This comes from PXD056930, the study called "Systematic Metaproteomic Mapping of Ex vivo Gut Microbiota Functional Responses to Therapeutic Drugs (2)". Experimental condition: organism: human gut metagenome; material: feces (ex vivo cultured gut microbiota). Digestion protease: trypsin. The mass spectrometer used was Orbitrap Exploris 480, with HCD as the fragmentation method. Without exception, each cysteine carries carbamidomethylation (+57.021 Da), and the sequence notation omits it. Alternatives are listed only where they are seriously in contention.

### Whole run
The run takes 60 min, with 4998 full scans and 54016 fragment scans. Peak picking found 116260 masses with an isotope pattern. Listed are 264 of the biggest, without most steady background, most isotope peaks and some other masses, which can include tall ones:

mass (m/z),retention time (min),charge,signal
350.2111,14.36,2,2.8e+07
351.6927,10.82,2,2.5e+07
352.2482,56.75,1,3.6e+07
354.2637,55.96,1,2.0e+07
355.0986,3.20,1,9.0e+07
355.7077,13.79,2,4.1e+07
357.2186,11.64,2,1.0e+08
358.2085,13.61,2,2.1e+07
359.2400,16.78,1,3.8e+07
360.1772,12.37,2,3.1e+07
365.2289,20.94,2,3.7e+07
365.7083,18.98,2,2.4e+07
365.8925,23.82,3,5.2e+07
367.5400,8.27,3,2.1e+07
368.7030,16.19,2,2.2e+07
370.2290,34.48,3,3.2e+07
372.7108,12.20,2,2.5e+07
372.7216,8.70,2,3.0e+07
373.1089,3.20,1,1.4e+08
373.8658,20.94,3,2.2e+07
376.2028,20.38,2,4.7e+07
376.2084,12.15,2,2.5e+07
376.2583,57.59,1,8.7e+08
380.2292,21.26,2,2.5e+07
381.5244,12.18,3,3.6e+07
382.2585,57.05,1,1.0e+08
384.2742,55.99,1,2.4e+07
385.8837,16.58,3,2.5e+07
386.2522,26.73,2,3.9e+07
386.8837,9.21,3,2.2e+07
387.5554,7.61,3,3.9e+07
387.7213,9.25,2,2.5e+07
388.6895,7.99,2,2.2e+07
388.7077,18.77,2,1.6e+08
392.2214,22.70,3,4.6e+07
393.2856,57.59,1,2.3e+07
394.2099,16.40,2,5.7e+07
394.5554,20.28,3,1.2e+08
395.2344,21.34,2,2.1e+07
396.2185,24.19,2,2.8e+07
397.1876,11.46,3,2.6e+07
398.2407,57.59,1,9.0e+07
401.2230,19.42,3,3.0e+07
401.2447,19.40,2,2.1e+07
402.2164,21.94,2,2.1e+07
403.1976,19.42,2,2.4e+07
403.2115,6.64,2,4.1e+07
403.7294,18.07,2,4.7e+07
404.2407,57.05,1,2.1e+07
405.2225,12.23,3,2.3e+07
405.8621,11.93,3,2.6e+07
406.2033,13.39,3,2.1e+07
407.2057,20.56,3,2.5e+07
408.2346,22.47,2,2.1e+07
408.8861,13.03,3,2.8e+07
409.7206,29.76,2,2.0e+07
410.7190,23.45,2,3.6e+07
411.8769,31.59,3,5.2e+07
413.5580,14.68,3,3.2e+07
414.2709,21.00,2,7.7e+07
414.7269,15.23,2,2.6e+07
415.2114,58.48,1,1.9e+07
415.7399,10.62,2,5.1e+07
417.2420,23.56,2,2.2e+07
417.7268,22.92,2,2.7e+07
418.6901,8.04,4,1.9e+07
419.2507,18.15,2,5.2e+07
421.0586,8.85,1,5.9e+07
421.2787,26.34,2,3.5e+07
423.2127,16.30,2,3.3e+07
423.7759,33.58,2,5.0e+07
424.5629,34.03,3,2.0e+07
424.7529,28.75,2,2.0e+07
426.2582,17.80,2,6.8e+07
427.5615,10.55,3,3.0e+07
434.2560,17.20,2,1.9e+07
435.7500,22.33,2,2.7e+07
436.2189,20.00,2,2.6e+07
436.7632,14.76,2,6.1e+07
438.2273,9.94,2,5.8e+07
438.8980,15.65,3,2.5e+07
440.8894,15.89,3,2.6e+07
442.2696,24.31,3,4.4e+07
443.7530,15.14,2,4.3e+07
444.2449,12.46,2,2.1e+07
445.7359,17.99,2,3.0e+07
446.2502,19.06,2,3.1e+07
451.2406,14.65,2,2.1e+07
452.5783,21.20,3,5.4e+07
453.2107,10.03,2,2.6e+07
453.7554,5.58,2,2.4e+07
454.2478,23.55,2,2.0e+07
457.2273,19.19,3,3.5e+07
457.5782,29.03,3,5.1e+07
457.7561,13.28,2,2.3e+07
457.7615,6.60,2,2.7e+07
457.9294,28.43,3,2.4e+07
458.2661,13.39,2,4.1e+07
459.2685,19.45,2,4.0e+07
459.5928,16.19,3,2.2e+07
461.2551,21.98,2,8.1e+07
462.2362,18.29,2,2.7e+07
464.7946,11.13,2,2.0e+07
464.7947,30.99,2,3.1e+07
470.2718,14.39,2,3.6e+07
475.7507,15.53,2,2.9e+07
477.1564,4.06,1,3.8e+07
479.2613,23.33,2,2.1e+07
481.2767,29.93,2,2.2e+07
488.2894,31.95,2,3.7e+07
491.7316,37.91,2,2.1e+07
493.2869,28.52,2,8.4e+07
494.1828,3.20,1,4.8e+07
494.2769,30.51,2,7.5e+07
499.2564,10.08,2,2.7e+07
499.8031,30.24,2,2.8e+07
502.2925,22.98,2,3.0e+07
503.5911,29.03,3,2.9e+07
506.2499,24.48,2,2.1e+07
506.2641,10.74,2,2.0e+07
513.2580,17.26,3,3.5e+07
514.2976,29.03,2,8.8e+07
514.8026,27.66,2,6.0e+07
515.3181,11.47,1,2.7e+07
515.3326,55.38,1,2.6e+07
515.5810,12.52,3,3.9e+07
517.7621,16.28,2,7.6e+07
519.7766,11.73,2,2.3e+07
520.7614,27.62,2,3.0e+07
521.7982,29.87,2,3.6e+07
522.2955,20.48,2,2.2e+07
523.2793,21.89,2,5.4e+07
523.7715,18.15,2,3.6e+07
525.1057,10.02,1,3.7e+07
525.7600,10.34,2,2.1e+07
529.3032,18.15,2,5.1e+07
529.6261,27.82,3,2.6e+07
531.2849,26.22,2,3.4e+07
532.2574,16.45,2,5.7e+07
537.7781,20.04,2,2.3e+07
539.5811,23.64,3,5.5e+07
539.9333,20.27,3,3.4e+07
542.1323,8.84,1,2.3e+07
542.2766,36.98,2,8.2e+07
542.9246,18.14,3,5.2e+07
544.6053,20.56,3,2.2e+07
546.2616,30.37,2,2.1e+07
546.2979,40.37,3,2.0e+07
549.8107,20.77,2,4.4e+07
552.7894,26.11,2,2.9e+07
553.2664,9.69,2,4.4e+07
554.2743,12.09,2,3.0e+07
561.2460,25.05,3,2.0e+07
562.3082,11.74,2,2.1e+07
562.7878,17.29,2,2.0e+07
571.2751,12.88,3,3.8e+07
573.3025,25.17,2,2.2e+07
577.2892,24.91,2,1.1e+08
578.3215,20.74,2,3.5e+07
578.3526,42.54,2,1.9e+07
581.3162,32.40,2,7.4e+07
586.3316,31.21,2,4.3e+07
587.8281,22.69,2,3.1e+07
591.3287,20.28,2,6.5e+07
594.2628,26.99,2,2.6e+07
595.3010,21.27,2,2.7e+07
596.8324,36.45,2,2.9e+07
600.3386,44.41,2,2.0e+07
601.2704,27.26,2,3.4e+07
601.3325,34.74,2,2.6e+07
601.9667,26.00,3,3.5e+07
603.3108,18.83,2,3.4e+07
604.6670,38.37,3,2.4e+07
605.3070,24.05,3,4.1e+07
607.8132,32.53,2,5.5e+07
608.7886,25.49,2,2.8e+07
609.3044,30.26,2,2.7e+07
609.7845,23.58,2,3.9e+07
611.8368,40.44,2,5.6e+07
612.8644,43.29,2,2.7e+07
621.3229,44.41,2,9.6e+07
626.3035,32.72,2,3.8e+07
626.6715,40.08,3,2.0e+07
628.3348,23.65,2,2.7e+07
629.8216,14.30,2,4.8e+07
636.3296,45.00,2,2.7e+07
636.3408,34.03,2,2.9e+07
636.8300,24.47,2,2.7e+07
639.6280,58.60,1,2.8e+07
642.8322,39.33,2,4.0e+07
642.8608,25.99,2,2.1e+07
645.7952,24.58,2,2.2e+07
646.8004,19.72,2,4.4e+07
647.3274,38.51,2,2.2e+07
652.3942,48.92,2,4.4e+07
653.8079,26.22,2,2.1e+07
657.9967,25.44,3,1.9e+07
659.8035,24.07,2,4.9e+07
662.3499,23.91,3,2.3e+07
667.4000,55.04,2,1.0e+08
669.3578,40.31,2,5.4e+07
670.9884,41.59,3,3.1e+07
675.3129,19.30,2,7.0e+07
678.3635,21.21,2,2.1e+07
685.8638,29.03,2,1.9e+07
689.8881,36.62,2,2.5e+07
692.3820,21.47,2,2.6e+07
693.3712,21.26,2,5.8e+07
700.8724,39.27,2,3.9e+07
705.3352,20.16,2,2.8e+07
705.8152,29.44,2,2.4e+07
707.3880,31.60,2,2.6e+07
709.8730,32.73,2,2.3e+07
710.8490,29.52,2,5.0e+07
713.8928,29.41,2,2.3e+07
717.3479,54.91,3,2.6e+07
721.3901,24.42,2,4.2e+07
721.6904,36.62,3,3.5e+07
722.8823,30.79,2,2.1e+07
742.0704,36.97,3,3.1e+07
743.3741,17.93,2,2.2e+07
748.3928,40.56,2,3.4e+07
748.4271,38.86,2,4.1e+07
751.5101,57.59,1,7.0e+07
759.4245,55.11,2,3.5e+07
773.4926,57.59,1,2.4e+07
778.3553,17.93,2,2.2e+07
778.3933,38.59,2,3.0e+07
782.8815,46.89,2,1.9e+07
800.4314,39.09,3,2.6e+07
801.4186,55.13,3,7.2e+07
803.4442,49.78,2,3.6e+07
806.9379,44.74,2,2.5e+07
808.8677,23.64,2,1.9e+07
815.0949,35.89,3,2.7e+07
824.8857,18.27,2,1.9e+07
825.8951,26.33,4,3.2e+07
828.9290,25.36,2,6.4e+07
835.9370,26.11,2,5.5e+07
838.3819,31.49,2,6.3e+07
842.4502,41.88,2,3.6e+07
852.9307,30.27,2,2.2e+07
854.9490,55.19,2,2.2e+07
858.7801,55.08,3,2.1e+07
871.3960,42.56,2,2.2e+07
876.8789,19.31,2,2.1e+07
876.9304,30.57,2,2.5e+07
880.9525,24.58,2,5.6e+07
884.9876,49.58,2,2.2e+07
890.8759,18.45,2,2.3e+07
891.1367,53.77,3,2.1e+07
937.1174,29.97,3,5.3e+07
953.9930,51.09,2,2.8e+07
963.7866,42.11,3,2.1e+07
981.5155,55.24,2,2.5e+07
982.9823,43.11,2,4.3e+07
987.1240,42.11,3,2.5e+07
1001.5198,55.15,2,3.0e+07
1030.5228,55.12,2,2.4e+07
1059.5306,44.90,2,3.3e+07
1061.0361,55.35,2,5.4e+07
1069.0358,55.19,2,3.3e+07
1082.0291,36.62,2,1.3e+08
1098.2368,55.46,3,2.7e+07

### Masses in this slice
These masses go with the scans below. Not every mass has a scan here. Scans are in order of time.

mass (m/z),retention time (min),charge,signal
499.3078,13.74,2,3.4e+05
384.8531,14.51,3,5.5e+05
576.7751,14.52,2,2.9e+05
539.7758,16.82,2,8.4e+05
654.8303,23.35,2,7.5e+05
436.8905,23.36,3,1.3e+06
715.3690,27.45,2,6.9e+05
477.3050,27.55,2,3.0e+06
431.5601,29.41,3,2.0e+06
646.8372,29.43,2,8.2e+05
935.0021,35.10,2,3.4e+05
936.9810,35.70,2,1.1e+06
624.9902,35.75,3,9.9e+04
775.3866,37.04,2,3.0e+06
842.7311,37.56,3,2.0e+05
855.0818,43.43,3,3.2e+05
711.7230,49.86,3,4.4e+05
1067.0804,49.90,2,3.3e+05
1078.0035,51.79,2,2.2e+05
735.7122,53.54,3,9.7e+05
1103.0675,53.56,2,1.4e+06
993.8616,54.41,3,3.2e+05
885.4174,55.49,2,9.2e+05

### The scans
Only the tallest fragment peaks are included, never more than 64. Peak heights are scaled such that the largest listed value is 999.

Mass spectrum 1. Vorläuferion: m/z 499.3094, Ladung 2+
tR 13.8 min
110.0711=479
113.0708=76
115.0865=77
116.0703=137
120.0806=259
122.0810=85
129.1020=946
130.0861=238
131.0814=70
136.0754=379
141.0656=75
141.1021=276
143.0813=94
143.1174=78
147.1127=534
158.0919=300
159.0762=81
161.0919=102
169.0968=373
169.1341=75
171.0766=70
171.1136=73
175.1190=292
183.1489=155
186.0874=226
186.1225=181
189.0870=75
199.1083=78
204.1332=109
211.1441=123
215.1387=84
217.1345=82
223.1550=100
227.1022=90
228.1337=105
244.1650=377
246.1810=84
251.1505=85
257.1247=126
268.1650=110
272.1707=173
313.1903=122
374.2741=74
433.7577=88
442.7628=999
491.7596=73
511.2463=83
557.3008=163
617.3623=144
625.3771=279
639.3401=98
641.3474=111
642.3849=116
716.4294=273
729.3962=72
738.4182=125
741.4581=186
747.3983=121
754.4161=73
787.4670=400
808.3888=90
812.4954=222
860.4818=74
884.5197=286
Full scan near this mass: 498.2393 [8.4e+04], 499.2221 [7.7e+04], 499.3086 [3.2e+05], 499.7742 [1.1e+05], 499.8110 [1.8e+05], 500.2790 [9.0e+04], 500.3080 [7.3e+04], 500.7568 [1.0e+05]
Peaks accounted for: {"y(1)": 147.1127, "y(2)": 246.1810, "y(3)": 374.2741, "y(5)": 617.3623, "y(6)": 716.4294, "y(7)": 787.4670, "y(8)": 884.5197, "y(8)²⁺": 442.7628, "b(2)": 211.1441, "y(1)-H2O": 129.1020, "y(1)-NH3": 130.0861, "y(8)-H2O²⁺": 433.7577, "a(2)": 183.1489, "internal PAV": 268.1650}
Match: IPAVQDKVK, probability 0.90

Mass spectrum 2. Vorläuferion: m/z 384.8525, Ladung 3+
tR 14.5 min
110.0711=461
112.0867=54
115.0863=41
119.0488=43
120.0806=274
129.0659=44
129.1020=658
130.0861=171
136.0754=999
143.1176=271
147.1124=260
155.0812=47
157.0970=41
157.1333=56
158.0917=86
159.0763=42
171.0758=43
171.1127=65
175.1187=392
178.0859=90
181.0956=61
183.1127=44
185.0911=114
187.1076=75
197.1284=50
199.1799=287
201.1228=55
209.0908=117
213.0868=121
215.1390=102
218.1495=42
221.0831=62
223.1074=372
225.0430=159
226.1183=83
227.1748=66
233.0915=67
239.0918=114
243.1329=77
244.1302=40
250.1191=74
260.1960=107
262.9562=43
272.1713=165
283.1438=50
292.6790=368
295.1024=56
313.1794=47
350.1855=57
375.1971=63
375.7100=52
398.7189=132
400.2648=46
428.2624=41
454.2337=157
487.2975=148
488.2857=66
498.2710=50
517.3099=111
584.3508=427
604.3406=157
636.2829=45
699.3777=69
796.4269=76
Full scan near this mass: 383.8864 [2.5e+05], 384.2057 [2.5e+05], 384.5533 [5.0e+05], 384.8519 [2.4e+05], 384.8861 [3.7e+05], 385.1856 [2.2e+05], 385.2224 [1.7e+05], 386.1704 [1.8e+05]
Peaks accounted for: {"y(1)": 147.1124, "y(3)": 375.1971, "y(4)": 488.2857, "y(5)²⁺": 313.1794, "y(1)-H2O": 129.1020, "y(1)-NH3": 130.0861, "y(2)-NH3": 244.1302, "b(2)-H2O": 233.0915, "a(2)": 223.1074, "Imm-H": 110.0711, "Imm-Y": 136.0754}
Match: SYNYHINNK, probability 0.95
Likely also present: LIEPDPSKPR (3+), giving y(1) 175.1187, b(2) 227.1748, y(2) 272.1713, y(3) 400.2648, y(4) 487.2975, y(5) 584.3508, y(6) 699.3777, y(7) 796.4269

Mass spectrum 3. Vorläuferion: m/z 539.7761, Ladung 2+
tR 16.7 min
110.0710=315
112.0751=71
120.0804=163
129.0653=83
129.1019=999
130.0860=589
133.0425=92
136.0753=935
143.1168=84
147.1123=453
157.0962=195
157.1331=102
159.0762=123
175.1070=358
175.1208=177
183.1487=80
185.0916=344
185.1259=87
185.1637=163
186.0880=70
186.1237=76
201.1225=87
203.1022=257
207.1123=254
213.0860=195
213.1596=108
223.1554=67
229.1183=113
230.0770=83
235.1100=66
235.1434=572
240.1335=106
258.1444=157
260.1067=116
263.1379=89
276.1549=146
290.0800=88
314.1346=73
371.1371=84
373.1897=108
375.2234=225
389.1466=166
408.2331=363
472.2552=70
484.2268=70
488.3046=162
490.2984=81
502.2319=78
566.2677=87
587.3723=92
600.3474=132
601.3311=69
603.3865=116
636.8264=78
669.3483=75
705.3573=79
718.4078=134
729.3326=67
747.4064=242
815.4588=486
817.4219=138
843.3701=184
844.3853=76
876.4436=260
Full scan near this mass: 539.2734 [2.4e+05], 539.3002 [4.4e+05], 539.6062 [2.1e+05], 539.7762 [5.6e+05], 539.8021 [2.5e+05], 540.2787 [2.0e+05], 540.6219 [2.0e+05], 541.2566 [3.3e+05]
Peaks accounted for: {"y(1)": 147.1123, "y(2)": 276.1549, "y(3)": 375.2234, "y(4)": 488.3046, "y(5)": 587.3723, "y(6)": 747.4064, "y(7)": 876.4436, "b(2)": 203.1022, "y(1)-H2O": 129.1019, "y(1)-NH3": 130.0860, "y(2)-H2O": 258.1444, "b(2)-H2O": 185.0916, "b(3)-H2O": 314.1346, "a(2)": 175.1070, "internal ECV-H2O": 371.1371, "internal CVI": 373.1897, "internal ECV": 389.1466, "internal CVIV": 472.2552, "internal ECVI": 502.2319, "Imm-C(cam)": 133.0425}
Match: TTECVIVEK, probability 0.99

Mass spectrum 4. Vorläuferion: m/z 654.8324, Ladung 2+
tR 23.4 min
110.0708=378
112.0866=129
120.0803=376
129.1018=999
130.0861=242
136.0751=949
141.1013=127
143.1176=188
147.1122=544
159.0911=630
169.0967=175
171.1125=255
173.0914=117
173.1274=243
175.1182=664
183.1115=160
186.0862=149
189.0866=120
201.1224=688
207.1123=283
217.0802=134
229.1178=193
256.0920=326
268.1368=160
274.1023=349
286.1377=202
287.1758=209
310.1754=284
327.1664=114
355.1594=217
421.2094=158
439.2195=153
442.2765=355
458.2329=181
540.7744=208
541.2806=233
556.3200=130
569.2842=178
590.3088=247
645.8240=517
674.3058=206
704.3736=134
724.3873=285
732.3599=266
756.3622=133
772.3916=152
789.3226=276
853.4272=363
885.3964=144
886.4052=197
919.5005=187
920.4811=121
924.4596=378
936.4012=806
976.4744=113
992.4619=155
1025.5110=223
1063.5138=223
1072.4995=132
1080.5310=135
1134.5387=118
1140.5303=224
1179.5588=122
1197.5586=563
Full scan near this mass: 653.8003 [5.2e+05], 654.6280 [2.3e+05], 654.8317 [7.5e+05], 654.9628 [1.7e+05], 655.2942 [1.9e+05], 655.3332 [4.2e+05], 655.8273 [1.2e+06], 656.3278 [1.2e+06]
Peaks accounted for: {"y(1)": 175.1182, "y(4)": 442.2765, "y(6)": 704.3736, "y(8)": 919.5005, "b(9)": 1063.5138, "b(10)": 1134.5387, "precursor-H2O²⁺": 645.8240, "Imm-R-NH3": 112.0866, "Imm-F": 120.0803}
Match: M[+15.9949]EISKFDPVAR, probability 0.90
Likely also present: GDTVFDTDEGPR (2+), giving b(3) 274.1023, y(4) 458.2329, y(6) 674.3058, y(8) 936.4012

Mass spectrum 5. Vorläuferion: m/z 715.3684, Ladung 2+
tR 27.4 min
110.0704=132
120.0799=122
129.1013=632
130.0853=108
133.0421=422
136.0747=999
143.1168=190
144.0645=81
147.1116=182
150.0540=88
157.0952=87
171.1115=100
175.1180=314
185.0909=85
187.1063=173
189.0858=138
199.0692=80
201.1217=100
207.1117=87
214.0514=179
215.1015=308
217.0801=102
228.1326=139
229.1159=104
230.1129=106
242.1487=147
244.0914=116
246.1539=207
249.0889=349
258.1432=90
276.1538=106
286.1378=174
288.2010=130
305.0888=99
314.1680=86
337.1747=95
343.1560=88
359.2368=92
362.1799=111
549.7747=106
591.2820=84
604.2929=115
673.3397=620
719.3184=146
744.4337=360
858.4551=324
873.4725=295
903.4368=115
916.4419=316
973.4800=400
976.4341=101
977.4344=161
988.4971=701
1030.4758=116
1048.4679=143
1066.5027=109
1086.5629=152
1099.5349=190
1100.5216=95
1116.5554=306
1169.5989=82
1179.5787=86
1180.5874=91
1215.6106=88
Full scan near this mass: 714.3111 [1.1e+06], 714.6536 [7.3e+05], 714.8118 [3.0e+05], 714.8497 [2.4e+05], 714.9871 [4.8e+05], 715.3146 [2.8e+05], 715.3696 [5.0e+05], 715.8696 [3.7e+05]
Peaks accounted for: {"y(1)": 175.1180, "y(2)": 246.1539, "y(3)": 359.2368, "y(7)": 744.4337, "y(8)": 873.4725, "y(9)": 988.4971, "y(10)": 1116.5554, "b(2)": 215.1015, "b(3)": 314.1680, "y(10)-NH3": 1099.5349, "y(10)-H2O²⁺": 549.7747, "a(2)": 187.1063, "internal DVQ": 343.1560}
Match: VDVQDEGSQLIAR, probability 0.99

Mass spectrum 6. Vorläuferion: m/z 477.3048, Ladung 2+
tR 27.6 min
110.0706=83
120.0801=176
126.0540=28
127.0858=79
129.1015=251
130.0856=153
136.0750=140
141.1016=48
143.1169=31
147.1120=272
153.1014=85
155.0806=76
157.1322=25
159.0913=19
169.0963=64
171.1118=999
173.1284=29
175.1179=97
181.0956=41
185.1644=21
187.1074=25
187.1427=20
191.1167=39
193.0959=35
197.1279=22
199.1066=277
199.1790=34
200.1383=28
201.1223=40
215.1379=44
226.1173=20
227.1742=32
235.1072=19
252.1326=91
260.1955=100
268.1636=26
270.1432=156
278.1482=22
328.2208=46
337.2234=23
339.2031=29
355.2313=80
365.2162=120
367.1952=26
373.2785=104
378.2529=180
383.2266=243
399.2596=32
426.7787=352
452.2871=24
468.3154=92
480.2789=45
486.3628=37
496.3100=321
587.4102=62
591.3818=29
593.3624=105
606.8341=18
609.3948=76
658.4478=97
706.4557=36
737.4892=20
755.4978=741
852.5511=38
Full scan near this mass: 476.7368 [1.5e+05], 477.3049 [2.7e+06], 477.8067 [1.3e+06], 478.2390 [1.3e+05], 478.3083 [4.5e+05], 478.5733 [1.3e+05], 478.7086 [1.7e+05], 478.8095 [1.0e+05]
Peaks accounted for: {"y(1)": 147.1120, "y(2)": 260.1955, "y(3)": 373.2785, "y(4)": 486.3628, "y(5)": 587.4102, "y(6)": 658.4478, "y(7)": 755.4978, "y(7)²⁺": 378.2529, "y(8)": 852.5511, "y(8)²⁺": 426.7787, "b(2)": 199.1066, "b(4)": 367.1952, "y(1)-H2O": 129.1015, "y(1)-NH3": 130.0856, "y(7)-H2O": 737.4892, "b(2)-H2O": 181.0956, "b(3)-H2O": 278.1482, "a(2)": 171.1118, "a(3)": 268.1636, "a(4)": 339.2031, "internal PA-CO": 141.1016, "internal PA": 169.0963, "internal TI-CO": 187.1427, "internal TI-H2O": 197.1279, "internal IL-CO": 199.1790, "internal TI": 215.1379, "internal IL": 227.1742, "internal PAT-H2O": 252.1326, "internal PAT": 270.1432, "internal TIL": 328.2208, "internal PATI": 383.2266, "internal ATIL": 399.2596, "internal PPATI": 480.2789, "internal PATIL": 496.3100, "internal PPATIL": 593.3624, "internal PATILI": 609.3948}
Match: TPPATILIK, probability 0.99

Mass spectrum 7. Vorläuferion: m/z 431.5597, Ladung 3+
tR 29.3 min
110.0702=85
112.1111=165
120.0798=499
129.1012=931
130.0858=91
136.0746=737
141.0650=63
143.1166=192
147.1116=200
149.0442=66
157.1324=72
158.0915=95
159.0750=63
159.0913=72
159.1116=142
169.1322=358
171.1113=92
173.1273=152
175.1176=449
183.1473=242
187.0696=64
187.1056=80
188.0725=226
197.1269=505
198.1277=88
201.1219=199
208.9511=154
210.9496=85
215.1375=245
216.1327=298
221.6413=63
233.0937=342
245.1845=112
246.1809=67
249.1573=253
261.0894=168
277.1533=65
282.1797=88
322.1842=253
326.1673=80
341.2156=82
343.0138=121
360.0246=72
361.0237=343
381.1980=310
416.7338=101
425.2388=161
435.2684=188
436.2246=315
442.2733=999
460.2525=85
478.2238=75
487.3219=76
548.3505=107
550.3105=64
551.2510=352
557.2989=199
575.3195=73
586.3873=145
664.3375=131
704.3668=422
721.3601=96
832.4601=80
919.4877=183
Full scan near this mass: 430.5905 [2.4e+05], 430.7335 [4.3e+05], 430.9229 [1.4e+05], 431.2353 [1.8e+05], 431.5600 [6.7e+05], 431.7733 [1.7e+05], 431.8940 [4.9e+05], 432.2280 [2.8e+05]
Compared with scan 4, this peptide measures about 15.99 Da lighter. The peaks in common include that scan's y(1), y(4), y(6) and y(8).
Peaks accounted for: {"y(1)": 175.1176, "y(4)": 442.2733, "y(4)²⁺": 221.6413, "y(5)": 557.2989, "y(6)": 704.3668, "y(7)": 832.4601, "y(7)²⁺": 416.7338, "y(8)": 919.4877, "y(8)²⁺": 460.2525, "b(2)": 261.0894, "y(1)-NH3": 158.0915, "a(2)": 233.0937, "internal SKFD": 478.2238, "Imm-F": 120.0798}
Match: MEISKFDPVAR, probability 0.99

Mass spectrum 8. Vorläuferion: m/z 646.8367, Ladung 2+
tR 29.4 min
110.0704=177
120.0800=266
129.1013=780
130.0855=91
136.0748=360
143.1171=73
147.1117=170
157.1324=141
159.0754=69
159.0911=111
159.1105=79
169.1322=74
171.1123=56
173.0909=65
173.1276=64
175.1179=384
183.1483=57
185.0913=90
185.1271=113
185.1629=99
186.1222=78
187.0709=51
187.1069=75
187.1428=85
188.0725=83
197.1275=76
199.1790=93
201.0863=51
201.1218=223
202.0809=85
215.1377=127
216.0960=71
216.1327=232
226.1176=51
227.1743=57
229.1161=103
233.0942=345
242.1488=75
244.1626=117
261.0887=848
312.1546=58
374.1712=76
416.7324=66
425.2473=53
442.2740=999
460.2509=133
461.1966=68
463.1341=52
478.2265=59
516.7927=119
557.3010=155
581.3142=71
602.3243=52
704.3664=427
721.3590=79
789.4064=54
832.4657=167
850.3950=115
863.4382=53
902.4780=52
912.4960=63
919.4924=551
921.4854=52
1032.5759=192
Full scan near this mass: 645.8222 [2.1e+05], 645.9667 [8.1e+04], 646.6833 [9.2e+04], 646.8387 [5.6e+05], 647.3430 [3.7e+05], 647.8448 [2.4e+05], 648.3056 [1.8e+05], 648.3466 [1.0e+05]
Same neutral mass as scan 7, at another charge and at about the same time. The peaks in common include that scan's y(1), y(4), y(5), y(6), y(7), y(7)²⁺, y(8) and y(8)²⁺.
Peaks accounted for: {"y(1)": 175.1179, "y(4)": 442.2740, "y(5)": 557.3010, "y(6)": 704.3664, "y(7)": 832.4657, "y(7)²⁺": 416.7324, "y(8)": 919.4924, "y(8)²⁺": 460.2509, "y(9)": 1032.5759, "y(9)²⁺": 516.7927, "y(10)²⁺": 581.3142, "b(2)": 261.0887, "b(3)": 374.1712, "y(4)-NH3": 425.2473, "a(2)": 233.0942, "internal VA-CO": 143.1171, "internal PV-CO": 169.1322, "internal VA": 171.1123, "internal IS-CO": 173.1276, "internal PV": 197.1275, "internal IS": 201.1218, "internal SK": 216.1327, "internal DPV": 312.1546, "internal SKFD": 478.2265, "Imm-F": 120.0800}
Match: MEISKFDPVAR, probability 0.99

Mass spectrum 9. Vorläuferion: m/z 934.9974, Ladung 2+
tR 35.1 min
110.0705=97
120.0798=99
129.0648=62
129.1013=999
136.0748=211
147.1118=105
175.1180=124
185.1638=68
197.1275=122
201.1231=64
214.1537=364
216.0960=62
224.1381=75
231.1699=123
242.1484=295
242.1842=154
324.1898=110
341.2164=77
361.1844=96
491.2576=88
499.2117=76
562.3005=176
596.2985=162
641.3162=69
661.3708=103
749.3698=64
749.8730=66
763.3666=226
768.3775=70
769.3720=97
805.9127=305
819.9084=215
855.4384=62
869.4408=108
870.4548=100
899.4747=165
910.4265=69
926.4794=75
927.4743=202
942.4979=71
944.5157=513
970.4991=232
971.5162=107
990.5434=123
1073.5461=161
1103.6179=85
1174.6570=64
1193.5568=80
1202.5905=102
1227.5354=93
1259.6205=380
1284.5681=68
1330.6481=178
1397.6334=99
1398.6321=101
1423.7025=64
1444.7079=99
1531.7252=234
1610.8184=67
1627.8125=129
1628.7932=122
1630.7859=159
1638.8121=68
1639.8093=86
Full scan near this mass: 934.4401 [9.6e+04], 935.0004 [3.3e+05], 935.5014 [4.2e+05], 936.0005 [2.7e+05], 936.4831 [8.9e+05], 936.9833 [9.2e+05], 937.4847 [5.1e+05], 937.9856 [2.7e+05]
Peaks accounted for: {"y(2)": 231.1699, "y(10)": 899.4747, "y(15)": 1423.7025, "b(2)": 242.1842, "b(9)": 970.4991, "b(16)²⁺": 763.3666, "b(17)": 1638.8121, "b(17)²⁺": 819.9084, "b(18)²⁺": 869.4408, "a(17)": 1610.8184, "precursor-NH3²⁺": 926.4794, "Imm-H": 110.0705, "Imm-F": 120.0798, "b(17) isotope": 1639.8093}
Match: LKGFATTNHPGATGDGLVL, probability 0.85 / anything else, probability 0.15

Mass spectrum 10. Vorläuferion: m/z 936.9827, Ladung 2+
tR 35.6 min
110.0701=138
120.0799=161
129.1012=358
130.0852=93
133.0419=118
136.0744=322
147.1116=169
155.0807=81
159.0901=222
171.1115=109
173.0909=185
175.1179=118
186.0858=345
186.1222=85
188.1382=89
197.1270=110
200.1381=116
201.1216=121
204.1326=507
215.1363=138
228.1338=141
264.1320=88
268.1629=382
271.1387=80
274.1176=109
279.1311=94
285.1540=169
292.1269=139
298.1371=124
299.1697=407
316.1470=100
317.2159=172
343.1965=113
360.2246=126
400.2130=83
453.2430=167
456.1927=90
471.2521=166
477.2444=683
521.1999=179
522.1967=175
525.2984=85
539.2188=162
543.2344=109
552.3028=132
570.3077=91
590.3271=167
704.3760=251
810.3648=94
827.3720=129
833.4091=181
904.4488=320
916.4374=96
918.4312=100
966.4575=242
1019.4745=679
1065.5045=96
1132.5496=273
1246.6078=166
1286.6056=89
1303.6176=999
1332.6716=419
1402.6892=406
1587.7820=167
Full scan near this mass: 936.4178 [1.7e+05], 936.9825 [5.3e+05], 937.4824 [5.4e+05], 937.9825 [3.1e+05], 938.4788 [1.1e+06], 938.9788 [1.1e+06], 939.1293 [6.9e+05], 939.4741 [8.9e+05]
Peaks accounted for: {"y(1)": 147.1116, "y(2)": 204.1326, "y(3)": 317.2159, "y(4)": 477.2444, "y(5)": 590.3271, "y(6)": 704.3760, "y(7)": 833.4091, "y(8)": 904.4488, "y(9)": 1019.4745, "y(10)": 1132.5496, "y(11)": 1246.6078, "y(12)": 1303.6176, "y(13)": 1402.6892, "y(15)": 1587.7820, "b(2)": 173.0909, "b(4)": 343.1965, "b(5)": 471.2521, "y(1)-H2O": 129.1012, "y(1)-NH3": 130.0852, "y(2)-H2O": 186.1222, "y(12)-NH3": 1286.6056, "b(2)-H2O": 155.0807, "b(3)-H2O": 268.1629, "b(5)-H2O": 453.2430, "b(6)-H2O": 552.3028, "internal IG": 171.1115, "internal GQ": 186.0858, "internal TI-H2O": 197.1270, "internal QV-CO": 200.1381, "internal TI": 215.1363, "internal QV": 228.1338, "internal VGN": 271.1387, "internal IC": 274.1176, "internal GQV": 285.1540, "internal IGQ": 299.1697, "internal TIGQ": 400.2130, "Imm-C(cam)": 133.0419}
Match: ATIGQVGNIDAENICIGK, probability 0.99

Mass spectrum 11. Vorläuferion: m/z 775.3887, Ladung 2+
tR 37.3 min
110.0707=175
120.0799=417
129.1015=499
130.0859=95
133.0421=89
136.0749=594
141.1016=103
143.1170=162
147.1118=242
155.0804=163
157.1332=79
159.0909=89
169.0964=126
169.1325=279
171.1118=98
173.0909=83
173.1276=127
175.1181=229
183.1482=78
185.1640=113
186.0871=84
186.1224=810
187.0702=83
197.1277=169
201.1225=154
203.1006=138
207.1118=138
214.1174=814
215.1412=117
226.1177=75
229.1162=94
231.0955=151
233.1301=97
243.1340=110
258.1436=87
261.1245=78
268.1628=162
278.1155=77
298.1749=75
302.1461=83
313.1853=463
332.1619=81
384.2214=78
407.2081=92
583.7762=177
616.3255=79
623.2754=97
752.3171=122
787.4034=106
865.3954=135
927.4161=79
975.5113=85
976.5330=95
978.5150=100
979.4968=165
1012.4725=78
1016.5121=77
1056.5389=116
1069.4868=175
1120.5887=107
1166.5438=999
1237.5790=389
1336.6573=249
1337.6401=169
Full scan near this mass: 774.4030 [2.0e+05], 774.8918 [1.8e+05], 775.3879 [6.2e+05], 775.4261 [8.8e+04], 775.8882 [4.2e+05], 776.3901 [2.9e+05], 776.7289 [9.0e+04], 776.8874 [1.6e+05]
Peaks accounted for: {"y(1)": 175.1181, "y(3)": 407.2081, "y(5)": 623.2754, "y(6)": 752.3171, "y(7)": 865.3954, "y(8)": 1012.4725, "y(9)": 1069.4868, "y(10)": 1166.5438, "y(10)²⁺": 583.7762, "y(11)": 1237.5790, "y(12)": 1336.6573, "b(2)": 214.1174, "b(3)": 313.1853, "b(4)": 384.2214, "a(2)": 186.1224, "internal AP-CO": 141.1016, "internal VA-CO": 143.1170, "internal PG": 155.0804, "internal AP": 169.0964, "internal VA": 171.1118, "internal ET-CO": 203.1006, "internal APG": 226.1177, "internal ET": 231.0955, "internal IE": 243.1340, "internal VAP": 268.1628, "internal PGF": 302.1461, "Imm-F": 120.0799}
Match: NVVAPGFIETDMTR, probability 0.99

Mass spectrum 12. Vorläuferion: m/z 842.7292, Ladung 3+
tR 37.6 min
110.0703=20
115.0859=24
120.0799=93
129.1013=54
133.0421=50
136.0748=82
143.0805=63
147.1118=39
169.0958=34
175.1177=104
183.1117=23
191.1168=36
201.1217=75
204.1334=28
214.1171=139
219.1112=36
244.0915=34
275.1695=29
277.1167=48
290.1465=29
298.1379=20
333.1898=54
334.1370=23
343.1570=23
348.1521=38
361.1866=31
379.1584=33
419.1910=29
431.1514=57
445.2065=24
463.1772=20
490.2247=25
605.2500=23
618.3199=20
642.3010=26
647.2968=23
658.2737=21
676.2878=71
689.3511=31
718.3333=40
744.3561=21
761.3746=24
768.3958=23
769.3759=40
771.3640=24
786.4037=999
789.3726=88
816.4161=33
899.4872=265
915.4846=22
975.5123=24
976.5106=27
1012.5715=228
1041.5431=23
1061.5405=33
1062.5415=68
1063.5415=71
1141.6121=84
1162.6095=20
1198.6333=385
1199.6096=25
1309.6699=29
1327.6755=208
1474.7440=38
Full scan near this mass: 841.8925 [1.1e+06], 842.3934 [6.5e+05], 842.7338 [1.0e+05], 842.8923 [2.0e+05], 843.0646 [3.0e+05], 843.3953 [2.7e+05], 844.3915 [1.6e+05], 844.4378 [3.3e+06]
Peaks accounted for: {"y(1)": 147.1118, "y(3)²⁺": 204.1334, "y(1)-H2O": 129.1013, "a(2)": 201.1217, "Imm-H": 110.0703, "Imm-F": 120.0799, "Imm-Y": 136.0748}
Match: EVGADQYIDTDKHTWSTDGFLK, probability 0.60 / anything else, probability 0.40

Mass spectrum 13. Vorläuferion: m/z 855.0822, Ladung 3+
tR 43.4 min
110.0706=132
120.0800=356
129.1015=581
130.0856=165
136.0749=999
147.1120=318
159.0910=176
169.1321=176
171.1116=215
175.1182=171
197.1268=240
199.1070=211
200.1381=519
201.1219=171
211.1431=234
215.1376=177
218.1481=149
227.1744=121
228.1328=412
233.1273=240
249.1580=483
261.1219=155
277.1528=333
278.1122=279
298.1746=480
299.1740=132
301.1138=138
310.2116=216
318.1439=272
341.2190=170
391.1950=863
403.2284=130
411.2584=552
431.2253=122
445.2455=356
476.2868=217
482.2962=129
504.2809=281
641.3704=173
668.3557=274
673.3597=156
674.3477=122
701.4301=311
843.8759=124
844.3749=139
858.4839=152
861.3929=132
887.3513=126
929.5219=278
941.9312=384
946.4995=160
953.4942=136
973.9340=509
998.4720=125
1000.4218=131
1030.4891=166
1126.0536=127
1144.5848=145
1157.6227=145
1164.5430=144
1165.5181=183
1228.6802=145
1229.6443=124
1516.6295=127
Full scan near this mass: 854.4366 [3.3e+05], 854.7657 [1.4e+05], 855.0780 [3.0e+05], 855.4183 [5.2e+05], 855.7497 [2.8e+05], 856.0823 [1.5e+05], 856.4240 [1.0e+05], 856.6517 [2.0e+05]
Peaks accounted for: {"y(1)": 147.1120, "y(2)": 218.1481, "y(7)": 887.3513, "y(8)": 1000.4218, "y(13)": 1516.6295, "y(15)²⁺": 843.8759, "y(17)²⁺": 973.9340, "y(18)²⁺": 1030.4891, "b(2)": 277.1528, "b(3)": 391.1950, "b(4)": 504.2809, "y(1)-H2O": 129.1015, "y(1)-NH3": 130.0856, "y(2)-H2O": 200.1381, "y(2)-NH3": 201.1219, "y(17)-CH4SO²⁺": 941.9312, "y(18)-CH4SO²⁺": 998.4720, "b(10)-H2O": 1144.5848, "b(20)-H2O²⁺": 1164.5430, "a(2)": 249.1580, "a(4)": 476.2868, "internal PYG": 318.1439, "internal NII": 341.2190, "internal IPYG": 431.2253, "Imm-Y": 136.0749, "y(15)²⁺ isotope": 844.3749}
Match: LYNIIPYGIDESGKIDYDEM[+15.9949]AK, probability 0.90

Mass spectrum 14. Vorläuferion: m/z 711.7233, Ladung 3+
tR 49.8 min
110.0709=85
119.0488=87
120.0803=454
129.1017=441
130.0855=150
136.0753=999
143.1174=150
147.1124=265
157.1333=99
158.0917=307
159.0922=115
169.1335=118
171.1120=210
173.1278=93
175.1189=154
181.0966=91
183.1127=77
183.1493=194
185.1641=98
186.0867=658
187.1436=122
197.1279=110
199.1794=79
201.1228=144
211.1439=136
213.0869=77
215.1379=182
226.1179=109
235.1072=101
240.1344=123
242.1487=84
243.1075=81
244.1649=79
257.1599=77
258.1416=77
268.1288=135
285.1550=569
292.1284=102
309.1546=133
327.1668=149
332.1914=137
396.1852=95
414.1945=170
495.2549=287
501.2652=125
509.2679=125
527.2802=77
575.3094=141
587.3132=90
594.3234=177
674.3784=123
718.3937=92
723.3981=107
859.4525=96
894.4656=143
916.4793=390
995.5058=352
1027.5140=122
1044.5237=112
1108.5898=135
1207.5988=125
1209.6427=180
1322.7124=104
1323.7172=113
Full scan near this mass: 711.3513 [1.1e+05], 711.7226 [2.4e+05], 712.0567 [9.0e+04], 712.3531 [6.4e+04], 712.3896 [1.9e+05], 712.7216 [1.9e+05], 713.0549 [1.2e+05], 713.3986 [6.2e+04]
Peaks accounted for: {"y(1)": 147.1124, "y(3)": 332.1914, "y(4)": 495.2549, "y(5)": 594.3234, "y(8)": 894.4656, "y(9)": 995.5058, "y(10)": 1108.5898, "y(11)": 1209.6427, "b(2)": 186.0867, "b(3)": 285.1550, "y(1)-H2O": 129.1017, "y(1)-NH3": 130.0855, "y(2)-NH3": 258.1416, "b(3)-NH3": 268.1288, "a(2)": 158.0917, "a(3)": 257.1599, "internal AV-CO": 143.1174, "internal VP-CO": 169.1335, "internal AV": 171.1120, "internal SI-CO": 173.1278, "internal SI-H2O": 183.1127, "internal LT-CO": 187.1436, "internal VP": 197.1279, "internal SI": 201.1228, "internal LT": 215.1379, "internal PTQ-H2O": 309.1546, "internal PTQ": 327.1668, "internal PTQS": 414.1945, "internal PTQSI": 527.2802, "Imm-Y": 136.0753}
Match: NAVPTQSILTITSNVVYGQK, probability 0.99

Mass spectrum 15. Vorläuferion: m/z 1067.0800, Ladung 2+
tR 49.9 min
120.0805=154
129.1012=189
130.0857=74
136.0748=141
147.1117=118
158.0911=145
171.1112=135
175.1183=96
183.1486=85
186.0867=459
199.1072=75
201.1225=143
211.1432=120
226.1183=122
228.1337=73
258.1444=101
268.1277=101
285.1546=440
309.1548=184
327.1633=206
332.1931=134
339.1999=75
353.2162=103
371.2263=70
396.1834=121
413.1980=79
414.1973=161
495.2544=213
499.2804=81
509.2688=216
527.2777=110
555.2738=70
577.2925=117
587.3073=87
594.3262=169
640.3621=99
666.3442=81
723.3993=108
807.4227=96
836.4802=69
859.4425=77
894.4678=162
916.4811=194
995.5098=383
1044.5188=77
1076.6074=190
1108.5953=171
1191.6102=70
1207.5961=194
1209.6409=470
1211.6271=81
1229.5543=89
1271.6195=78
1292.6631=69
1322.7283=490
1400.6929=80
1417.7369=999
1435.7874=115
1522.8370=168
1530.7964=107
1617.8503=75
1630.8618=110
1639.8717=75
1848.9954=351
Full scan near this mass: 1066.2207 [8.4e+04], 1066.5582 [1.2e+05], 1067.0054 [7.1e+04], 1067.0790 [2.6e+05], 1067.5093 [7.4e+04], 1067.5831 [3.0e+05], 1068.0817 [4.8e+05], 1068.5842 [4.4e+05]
The same neutral mass as scan 14, at another charge and at about the same time. Recurring here: scan 14's y(1), y(3), y(4), y(5), y(8), y(9), y(10) and y(11).
Peaks accounted for: {"y(1)": 147.1117, "y(3)": 332.1931, "y(4)": 495.2544, "y(5)": 594.3262, "y(7)": 807.4227, "y(8)": 894.4678, "y(9)": 995.5098, "y(10)": 1108.5953, "y(11)": 1209.6409, "y(12)": 1322.7283, "y(14)": 1522.8370, "y(17)": 1848.9954, "b(2)": 186.0867, "b(3)": 285.1546, "y(1)-H2O": 129.1012, "y(1)-NH3": 130.0857, "y(2)-NH3": 258.1444, "y(5)-NH3": 577.2925, "y(17)-NH3²⁺": 916.4811, "b(3)-NH3": 268.1277, "a(2)": 158.0911, "internal AV": 171.1112, "internal PT": 199.1072, "internal SI": 201.1225, "internal PTQ-H2O": 309.1548, "internal PTQ": 327.1633, "internal PTQS": 414.1973, "internal PTQSI": 527.2777, "internal PTQSIL": 640.3621, "Imm-Y": 136.0748}
Match: NAVPTQSILTITSNVVYGQK, probability 0.99

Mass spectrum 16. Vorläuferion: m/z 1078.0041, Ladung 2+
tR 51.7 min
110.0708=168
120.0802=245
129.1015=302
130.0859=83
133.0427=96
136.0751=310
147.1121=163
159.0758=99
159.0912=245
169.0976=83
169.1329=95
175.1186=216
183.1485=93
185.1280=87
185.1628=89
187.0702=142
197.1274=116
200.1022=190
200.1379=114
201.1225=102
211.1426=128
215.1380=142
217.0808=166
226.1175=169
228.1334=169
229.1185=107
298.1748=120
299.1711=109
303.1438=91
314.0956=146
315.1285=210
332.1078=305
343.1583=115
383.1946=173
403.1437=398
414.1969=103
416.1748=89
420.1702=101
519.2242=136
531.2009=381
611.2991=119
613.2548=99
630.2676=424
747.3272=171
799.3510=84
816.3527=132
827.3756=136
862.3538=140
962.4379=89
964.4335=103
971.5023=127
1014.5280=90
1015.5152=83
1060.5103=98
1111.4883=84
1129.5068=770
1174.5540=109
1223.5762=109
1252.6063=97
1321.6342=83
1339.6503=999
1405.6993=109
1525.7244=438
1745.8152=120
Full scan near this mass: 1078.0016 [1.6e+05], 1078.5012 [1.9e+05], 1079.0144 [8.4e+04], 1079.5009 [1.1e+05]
Peaks accounted for: {"y(2)": 303.1438, "y(4)": 519.2242, "y(6)": 747.3272, "y(7)": 862.3538, "y(10)": 1129.5068, "y(12)": 1339.6503, "y(13)": 1525.7244, "b(2)": 217.0808, "b(3)": 332.1078, "b(4)": 403.1437, "b(5)": 531.2009, "b(6)": 630.2676, "b(7)": 816.3527, "y(10)-H2O": 1111.4883, "y(12)-H2O": 1321.6342, "b(3)-H2O": 314.0956, "internal DA-CO": 159.0758, "internal PA": 169.0976, "internal PI-CO": 183.1485, "internal DA": 187.0702, "internal AQ": 200.1022, "internal QV-CO": 200.1379, "internal VE-CO": 201.1225, "internal PI": 211.1426, "internal QV": 228.1334, "internal VE": 229.1185, "internal AQV": 299.1711, "internal DAQ": 315.1285, "internal DAQV": 414.1969, "internal TDAQ": 416.1748, "internal PAVDVE": 611.2991, "Imm-H": 110.0708, "Imm-F": 120.0802, "Imm-W": 159.0912}
Match: DTDAQVWPIPAVDVETDHF, probability 0.99

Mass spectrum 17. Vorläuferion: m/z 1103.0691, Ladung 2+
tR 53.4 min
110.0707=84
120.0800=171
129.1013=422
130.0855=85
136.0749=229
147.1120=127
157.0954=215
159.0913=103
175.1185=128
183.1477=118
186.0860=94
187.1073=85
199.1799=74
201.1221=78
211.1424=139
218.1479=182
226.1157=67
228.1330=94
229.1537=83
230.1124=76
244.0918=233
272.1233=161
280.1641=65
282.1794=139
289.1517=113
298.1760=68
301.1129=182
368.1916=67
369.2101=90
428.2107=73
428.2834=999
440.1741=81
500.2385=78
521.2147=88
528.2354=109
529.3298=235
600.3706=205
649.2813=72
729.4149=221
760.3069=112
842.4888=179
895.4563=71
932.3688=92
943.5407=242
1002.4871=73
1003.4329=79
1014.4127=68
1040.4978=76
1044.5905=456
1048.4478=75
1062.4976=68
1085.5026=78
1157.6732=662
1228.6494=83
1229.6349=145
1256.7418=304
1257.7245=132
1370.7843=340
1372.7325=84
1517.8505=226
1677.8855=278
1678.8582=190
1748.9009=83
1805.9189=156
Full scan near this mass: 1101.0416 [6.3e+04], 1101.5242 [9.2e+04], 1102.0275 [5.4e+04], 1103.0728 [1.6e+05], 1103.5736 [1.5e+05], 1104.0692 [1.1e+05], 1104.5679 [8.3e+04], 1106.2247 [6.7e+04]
Peaks accounted for: {"y(1)": 147.1120, "y(2)": 218.1479, "y(4)": 428.2834, "y(5)": 529.3298, "y(6)": 600.3706, "y(7)": 729.4149, "y(8)": 842.4888, "y(9)": 943.5407, "y(10)": 1044.5905, "y(11)": 1157.6732, "y(12)": 1256.7418, "y(13)": 1370.7843, "y(14)": 1517.8505, "y(15)": 1677.8855, "y(16)": 1748.9009, "y(17)": 1805.9189, "b(2)": 157.0954, "b(3)": 272.1233, "b(6)": 528.2354, "b(10)": 1048.4478, "y(1)-NH3": 130.0855, "y(2)-NH3": 201.1221, "b(5)-NH3": 440.1741, "b(9)-NH3": 932.3688, "a(2)": 129.1013, "internal PL-CO": 183.1477, "internal QG": 186.0860, "internal PL": 211.1424, "internal DQ": 244.0918, "internal PLA": 282.1794, "internal DQG": 301.1129, "internal CFNV": 521.2147, "Imm-F": 120.0800}
Match: GVDQGACFNVLTTLEATPLAK, probability 0.99

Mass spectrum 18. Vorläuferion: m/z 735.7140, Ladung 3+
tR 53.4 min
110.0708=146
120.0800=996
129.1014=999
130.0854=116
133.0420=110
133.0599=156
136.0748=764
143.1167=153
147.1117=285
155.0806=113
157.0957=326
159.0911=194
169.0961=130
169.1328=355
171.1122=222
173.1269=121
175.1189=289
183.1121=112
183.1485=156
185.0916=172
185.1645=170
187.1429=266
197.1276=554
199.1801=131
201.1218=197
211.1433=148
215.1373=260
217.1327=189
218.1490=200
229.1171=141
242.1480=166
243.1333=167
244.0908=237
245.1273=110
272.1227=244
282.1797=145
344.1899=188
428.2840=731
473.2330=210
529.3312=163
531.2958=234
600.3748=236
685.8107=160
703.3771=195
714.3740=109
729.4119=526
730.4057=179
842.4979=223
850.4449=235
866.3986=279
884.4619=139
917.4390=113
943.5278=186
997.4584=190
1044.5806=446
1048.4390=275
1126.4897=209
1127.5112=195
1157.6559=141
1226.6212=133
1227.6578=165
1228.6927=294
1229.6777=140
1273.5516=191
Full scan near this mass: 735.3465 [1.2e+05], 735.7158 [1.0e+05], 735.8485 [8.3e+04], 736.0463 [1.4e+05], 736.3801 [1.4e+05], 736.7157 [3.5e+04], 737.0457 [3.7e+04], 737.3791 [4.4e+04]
The same neutral mass as scan 17, in a different charge state and at about the same time. Recurring here: scan 17's y(4), y(5), y(6), y(7), y(8), y(9), y(10) and y(11).
Peaks accounted for: {"y(1)": 147.1117, "y(2)": 218.1490, "y(4)": 428.2840, "y(5)": 529.3312, "y(6)": 600.3748, "y(7)": 729.4119, "y(8)": 842.4979, "y(9)": 943.5278, "y(10)": 1044.5806, "y(11)": 1157.6559, "b(2)": 157.0957, "b(3)": 272.1227, "b(10)": 1048.4390, "y(1)-NH3": 130.0854, "y(2)-NH3": 201.1218, "a(2)": 129.1014, "internal PL-CO": 183.1485, "internal LT-CO": 187.1429, "internal LT-H2O": 197.1276, "internal PL": 211.1433, "internal LT": 215.1373, "internal LE": 243.1333, "internal DQ": 244.0908, "internal PLA": 282.1797, "Imm-F": 120.0800, "Imm-C(cam)": 133.0420}
Match: GVDQGACFNVLTTLEATPLAK, probability 0.99

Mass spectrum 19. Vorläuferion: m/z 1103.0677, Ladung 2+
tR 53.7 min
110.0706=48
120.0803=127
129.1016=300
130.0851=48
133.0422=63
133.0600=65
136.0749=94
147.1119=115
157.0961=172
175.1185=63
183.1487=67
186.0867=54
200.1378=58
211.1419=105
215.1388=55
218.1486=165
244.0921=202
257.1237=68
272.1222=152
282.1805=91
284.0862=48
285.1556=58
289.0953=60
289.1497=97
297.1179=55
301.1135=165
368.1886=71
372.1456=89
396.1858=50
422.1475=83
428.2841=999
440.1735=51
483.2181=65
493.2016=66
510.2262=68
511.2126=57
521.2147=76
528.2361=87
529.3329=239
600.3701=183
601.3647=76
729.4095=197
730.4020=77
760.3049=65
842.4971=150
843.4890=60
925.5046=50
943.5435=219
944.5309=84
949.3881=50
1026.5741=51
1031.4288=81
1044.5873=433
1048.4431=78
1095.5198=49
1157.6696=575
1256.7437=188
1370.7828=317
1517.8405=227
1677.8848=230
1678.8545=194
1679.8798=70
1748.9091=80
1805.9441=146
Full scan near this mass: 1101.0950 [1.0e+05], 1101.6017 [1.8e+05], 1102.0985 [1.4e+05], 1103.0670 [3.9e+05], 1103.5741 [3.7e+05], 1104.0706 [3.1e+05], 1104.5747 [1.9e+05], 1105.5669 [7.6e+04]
Same neutral mass as scan 18, at another charge and at about the same time. Shared peaks include that scan's y(4), y(5), y(6), y(7), y(8), y(9), y(10) and y(11).
Peaks accounted for: {"y(1)": 147.1119, "y(2)": 218.1486, "y(4)": 428.2841, "y(5)": 529.3329, "y(6)": 600.3701, "y(7)": 729.4095, "y(8)": 842.4971, "y(9)": 943.5435, "y(10)": 1044.5873, "y(11)": 1157.6696, "y(12)": 1256.7437, "y(13)": 1370.7828, "y(14)": 1517.8405, "y(15)": 1677.8848, "y(16)": 1748.9091, "y(17)": 1805.9441, "b(2)": 157.0961, "b(3)": 272.1222, "b(6)": 528.2361, "b(9)": 949.3881, "b(10)": 1048.4431, "y(1)-NH3": 130.0851, "y(2)-H2O": 200.1378, "y(10)-H2O": 1026.5741, "b(5)-NH3": 440.1735, "b(6)-H2O": 510.2262, "b(6)-NH3": 511.2126, "b(10)-NH3": 1031.4288, "a(2)": 129.1016, "internal PL-CO": 183.1487, "internal QG": 186.0867, "internal PL": 211.1419, "internal LT": 215.1388, "internal DQ": 244.0921, "internal QGA": 257.1237, "internal PLA": 282.1805, "internal GAC": 289.0953, "internal DQG": 301.1135, "internal CFN": 422.1475, "internal CFNV": 521.2147, "Imm-F": 120.0803, "Imm-C(cam)": 133.0422}
Match: GVDQGACFNVLTTLEATPLAK, probability 0.99

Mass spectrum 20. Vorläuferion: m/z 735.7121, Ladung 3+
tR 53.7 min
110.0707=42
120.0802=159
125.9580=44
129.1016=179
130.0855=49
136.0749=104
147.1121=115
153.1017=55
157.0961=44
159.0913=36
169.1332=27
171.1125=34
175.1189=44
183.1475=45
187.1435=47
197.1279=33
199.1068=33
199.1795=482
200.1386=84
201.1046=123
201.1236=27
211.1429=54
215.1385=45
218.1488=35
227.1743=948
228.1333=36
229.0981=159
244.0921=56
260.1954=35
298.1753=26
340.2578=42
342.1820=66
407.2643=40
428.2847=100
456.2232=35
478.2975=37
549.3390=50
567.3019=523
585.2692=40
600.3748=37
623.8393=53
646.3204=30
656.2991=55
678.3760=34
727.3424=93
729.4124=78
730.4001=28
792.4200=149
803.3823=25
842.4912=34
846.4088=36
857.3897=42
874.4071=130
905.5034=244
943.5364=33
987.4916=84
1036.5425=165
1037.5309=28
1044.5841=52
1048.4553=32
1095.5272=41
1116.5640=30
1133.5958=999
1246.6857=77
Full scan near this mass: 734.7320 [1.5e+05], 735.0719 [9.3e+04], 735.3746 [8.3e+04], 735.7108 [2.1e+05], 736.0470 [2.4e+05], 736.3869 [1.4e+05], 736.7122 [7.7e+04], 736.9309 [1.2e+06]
The same precursor as scan 18 and at about the same time. The peaks in common include scan 18's y(1), y(2), y(4), y(6), y(7), y(8), y(9) and y(10).
Peaks accounted for: {"y(1)": 147.1121, "y(2)": 218.1488, "y(4)": 428.2847, "y(6)": 600.3748, "y(7)": 729.4124, "y(8)": 842.4912, "y(9)": 943.5364, "y(10)": 1044.5841, "b(2)": 157.0961, "b(10)": 1048.4553, "y(1)-NH3": 130.0855, "y(2)-H2O": 200.1386, "y(2)-NH3": 201.1236, "a(2)": 129.1016, "Imm-F": 120.0802}
Match: GVDQGACFNVLTTLEATPLAK, probability 0.90

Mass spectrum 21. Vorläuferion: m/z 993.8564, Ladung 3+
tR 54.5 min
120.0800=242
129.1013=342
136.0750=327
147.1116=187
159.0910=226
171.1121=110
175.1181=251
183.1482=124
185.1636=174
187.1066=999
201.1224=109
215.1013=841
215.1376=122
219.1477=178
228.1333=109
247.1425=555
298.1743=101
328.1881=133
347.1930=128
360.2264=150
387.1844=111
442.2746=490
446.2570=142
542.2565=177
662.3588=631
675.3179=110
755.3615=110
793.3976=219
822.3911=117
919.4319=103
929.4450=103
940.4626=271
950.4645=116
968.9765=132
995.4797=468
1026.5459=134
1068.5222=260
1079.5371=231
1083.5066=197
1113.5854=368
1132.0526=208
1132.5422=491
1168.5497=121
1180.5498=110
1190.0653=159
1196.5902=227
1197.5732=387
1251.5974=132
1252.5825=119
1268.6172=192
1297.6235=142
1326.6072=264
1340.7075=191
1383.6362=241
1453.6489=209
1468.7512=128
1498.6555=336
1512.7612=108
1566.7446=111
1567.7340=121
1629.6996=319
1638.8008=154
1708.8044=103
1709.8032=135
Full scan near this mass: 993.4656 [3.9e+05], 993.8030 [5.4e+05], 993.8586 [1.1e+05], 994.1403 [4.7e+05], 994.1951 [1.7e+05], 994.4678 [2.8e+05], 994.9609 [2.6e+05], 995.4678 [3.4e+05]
Peaks accounted for: {"y(1)": 175.1181, "y(4)": 442.2746, "y(9)": 1026.5459, "y(10)": 1113.5854, "y(12)": 1340.7075, "y(13)": 1468.7512, "b(10)": 1083.5066, "b(10)²⁺": 542.2565, "b(11)": 1196.5902, "b(12)": 1297.6235, "b(18)-NH3²⁺": 968.9765}
Match: AGNEANRQELLTTLQNLSNDELLPVAR, probability 0.90

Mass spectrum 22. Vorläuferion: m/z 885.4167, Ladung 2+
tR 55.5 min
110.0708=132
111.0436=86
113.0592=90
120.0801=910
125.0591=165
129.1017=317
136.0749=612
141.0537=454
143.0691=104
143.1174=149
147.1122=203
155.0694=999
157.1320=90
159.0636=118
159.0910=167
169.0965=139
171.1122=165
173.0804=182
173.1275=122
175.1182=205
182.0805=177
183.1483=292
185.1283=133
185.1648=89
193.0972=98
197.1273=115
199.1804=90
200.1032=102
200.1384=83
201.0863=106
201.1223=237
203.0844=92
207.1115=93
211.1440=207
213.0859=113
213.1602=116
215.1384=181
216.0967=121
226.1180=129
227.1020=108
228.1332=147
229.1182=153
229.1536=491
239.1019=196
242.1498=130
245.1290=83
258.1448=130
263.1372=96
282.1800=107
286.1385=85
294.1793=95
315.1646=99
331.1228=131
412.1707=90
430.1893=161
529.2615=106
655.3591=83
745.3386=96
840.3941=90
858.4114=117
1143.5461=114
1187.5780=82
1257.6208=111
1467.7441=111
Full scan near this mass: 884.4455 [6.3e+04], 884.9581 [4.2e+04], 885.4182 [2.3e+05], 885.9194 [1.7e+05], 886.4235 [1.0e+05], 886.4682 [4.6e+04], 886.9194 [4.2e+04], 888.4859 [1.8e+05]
Peaks accounted for: {"y(1)": 182.0805, "y(2)": 239.1019, "b(3)": 216.0967, "b(4)": 331.1228, "b(5)": 430.1893, "b(6)": 529.2615, "b(8)": 745.3386, "b(9)": 858.4114, "b(12)": 1143.5461, "b(9)-H2O": 840.3941, "Imm-Y": 136.0749}
Match: SGADVVDTLLDGMSAVGY, probability 0.98

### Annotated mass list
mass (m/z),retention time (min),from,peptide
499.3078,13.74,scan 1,IPAVQDKVK
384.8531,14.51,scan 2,SYNYHINNK
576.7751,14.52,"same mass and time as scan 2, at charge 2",SYNYHINNK
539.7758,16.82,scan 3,TTECVIVEK
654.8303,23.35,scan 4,M[+15.9949]EISKFDPVAR
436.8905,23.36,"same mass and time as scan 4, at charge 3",M[+15.9949]EISKFDPVAR
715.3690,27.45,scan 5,VDVQDEGSQLIAR
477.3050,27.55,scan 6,TPPATILIK
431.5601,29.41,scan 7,MEISKFDPVAR
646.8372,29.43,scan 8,MEISKFDPVAR
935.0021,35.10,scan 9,LKGFATTNHPGATGDGLVL
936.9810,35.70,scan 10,ATIGQVGNIDAENICIGK
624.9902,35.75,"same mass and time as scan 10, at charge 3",ATIGQVGNIDAENICIGK
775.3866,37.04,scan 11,NVVAPGFIETDMTR
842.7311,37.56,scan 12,EVGADQYIDTDKHTWSTDGFLK (uncertain)
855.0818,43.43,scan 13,LYNIIPYGIDESGKIDYDEM[+15.9949]AK
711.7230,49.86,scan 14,NAVPTQSILTITSNVVYGQK
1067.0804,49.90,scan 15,NAVPTQSILTITSNVVYGQK
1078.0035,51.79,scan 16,DTDAQVWPIPAVDVETDHF
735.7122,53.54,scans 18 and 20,GVDQGACFNVLTTLEATPLAK
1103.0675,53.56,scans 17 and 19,GVDQGACFNVLTTLEATPLAK
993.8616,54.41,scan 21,AGNEANRQELLTTLQNLSNDELLPVAR
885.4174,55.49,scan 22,SGADVVDTLLDGMSAVGY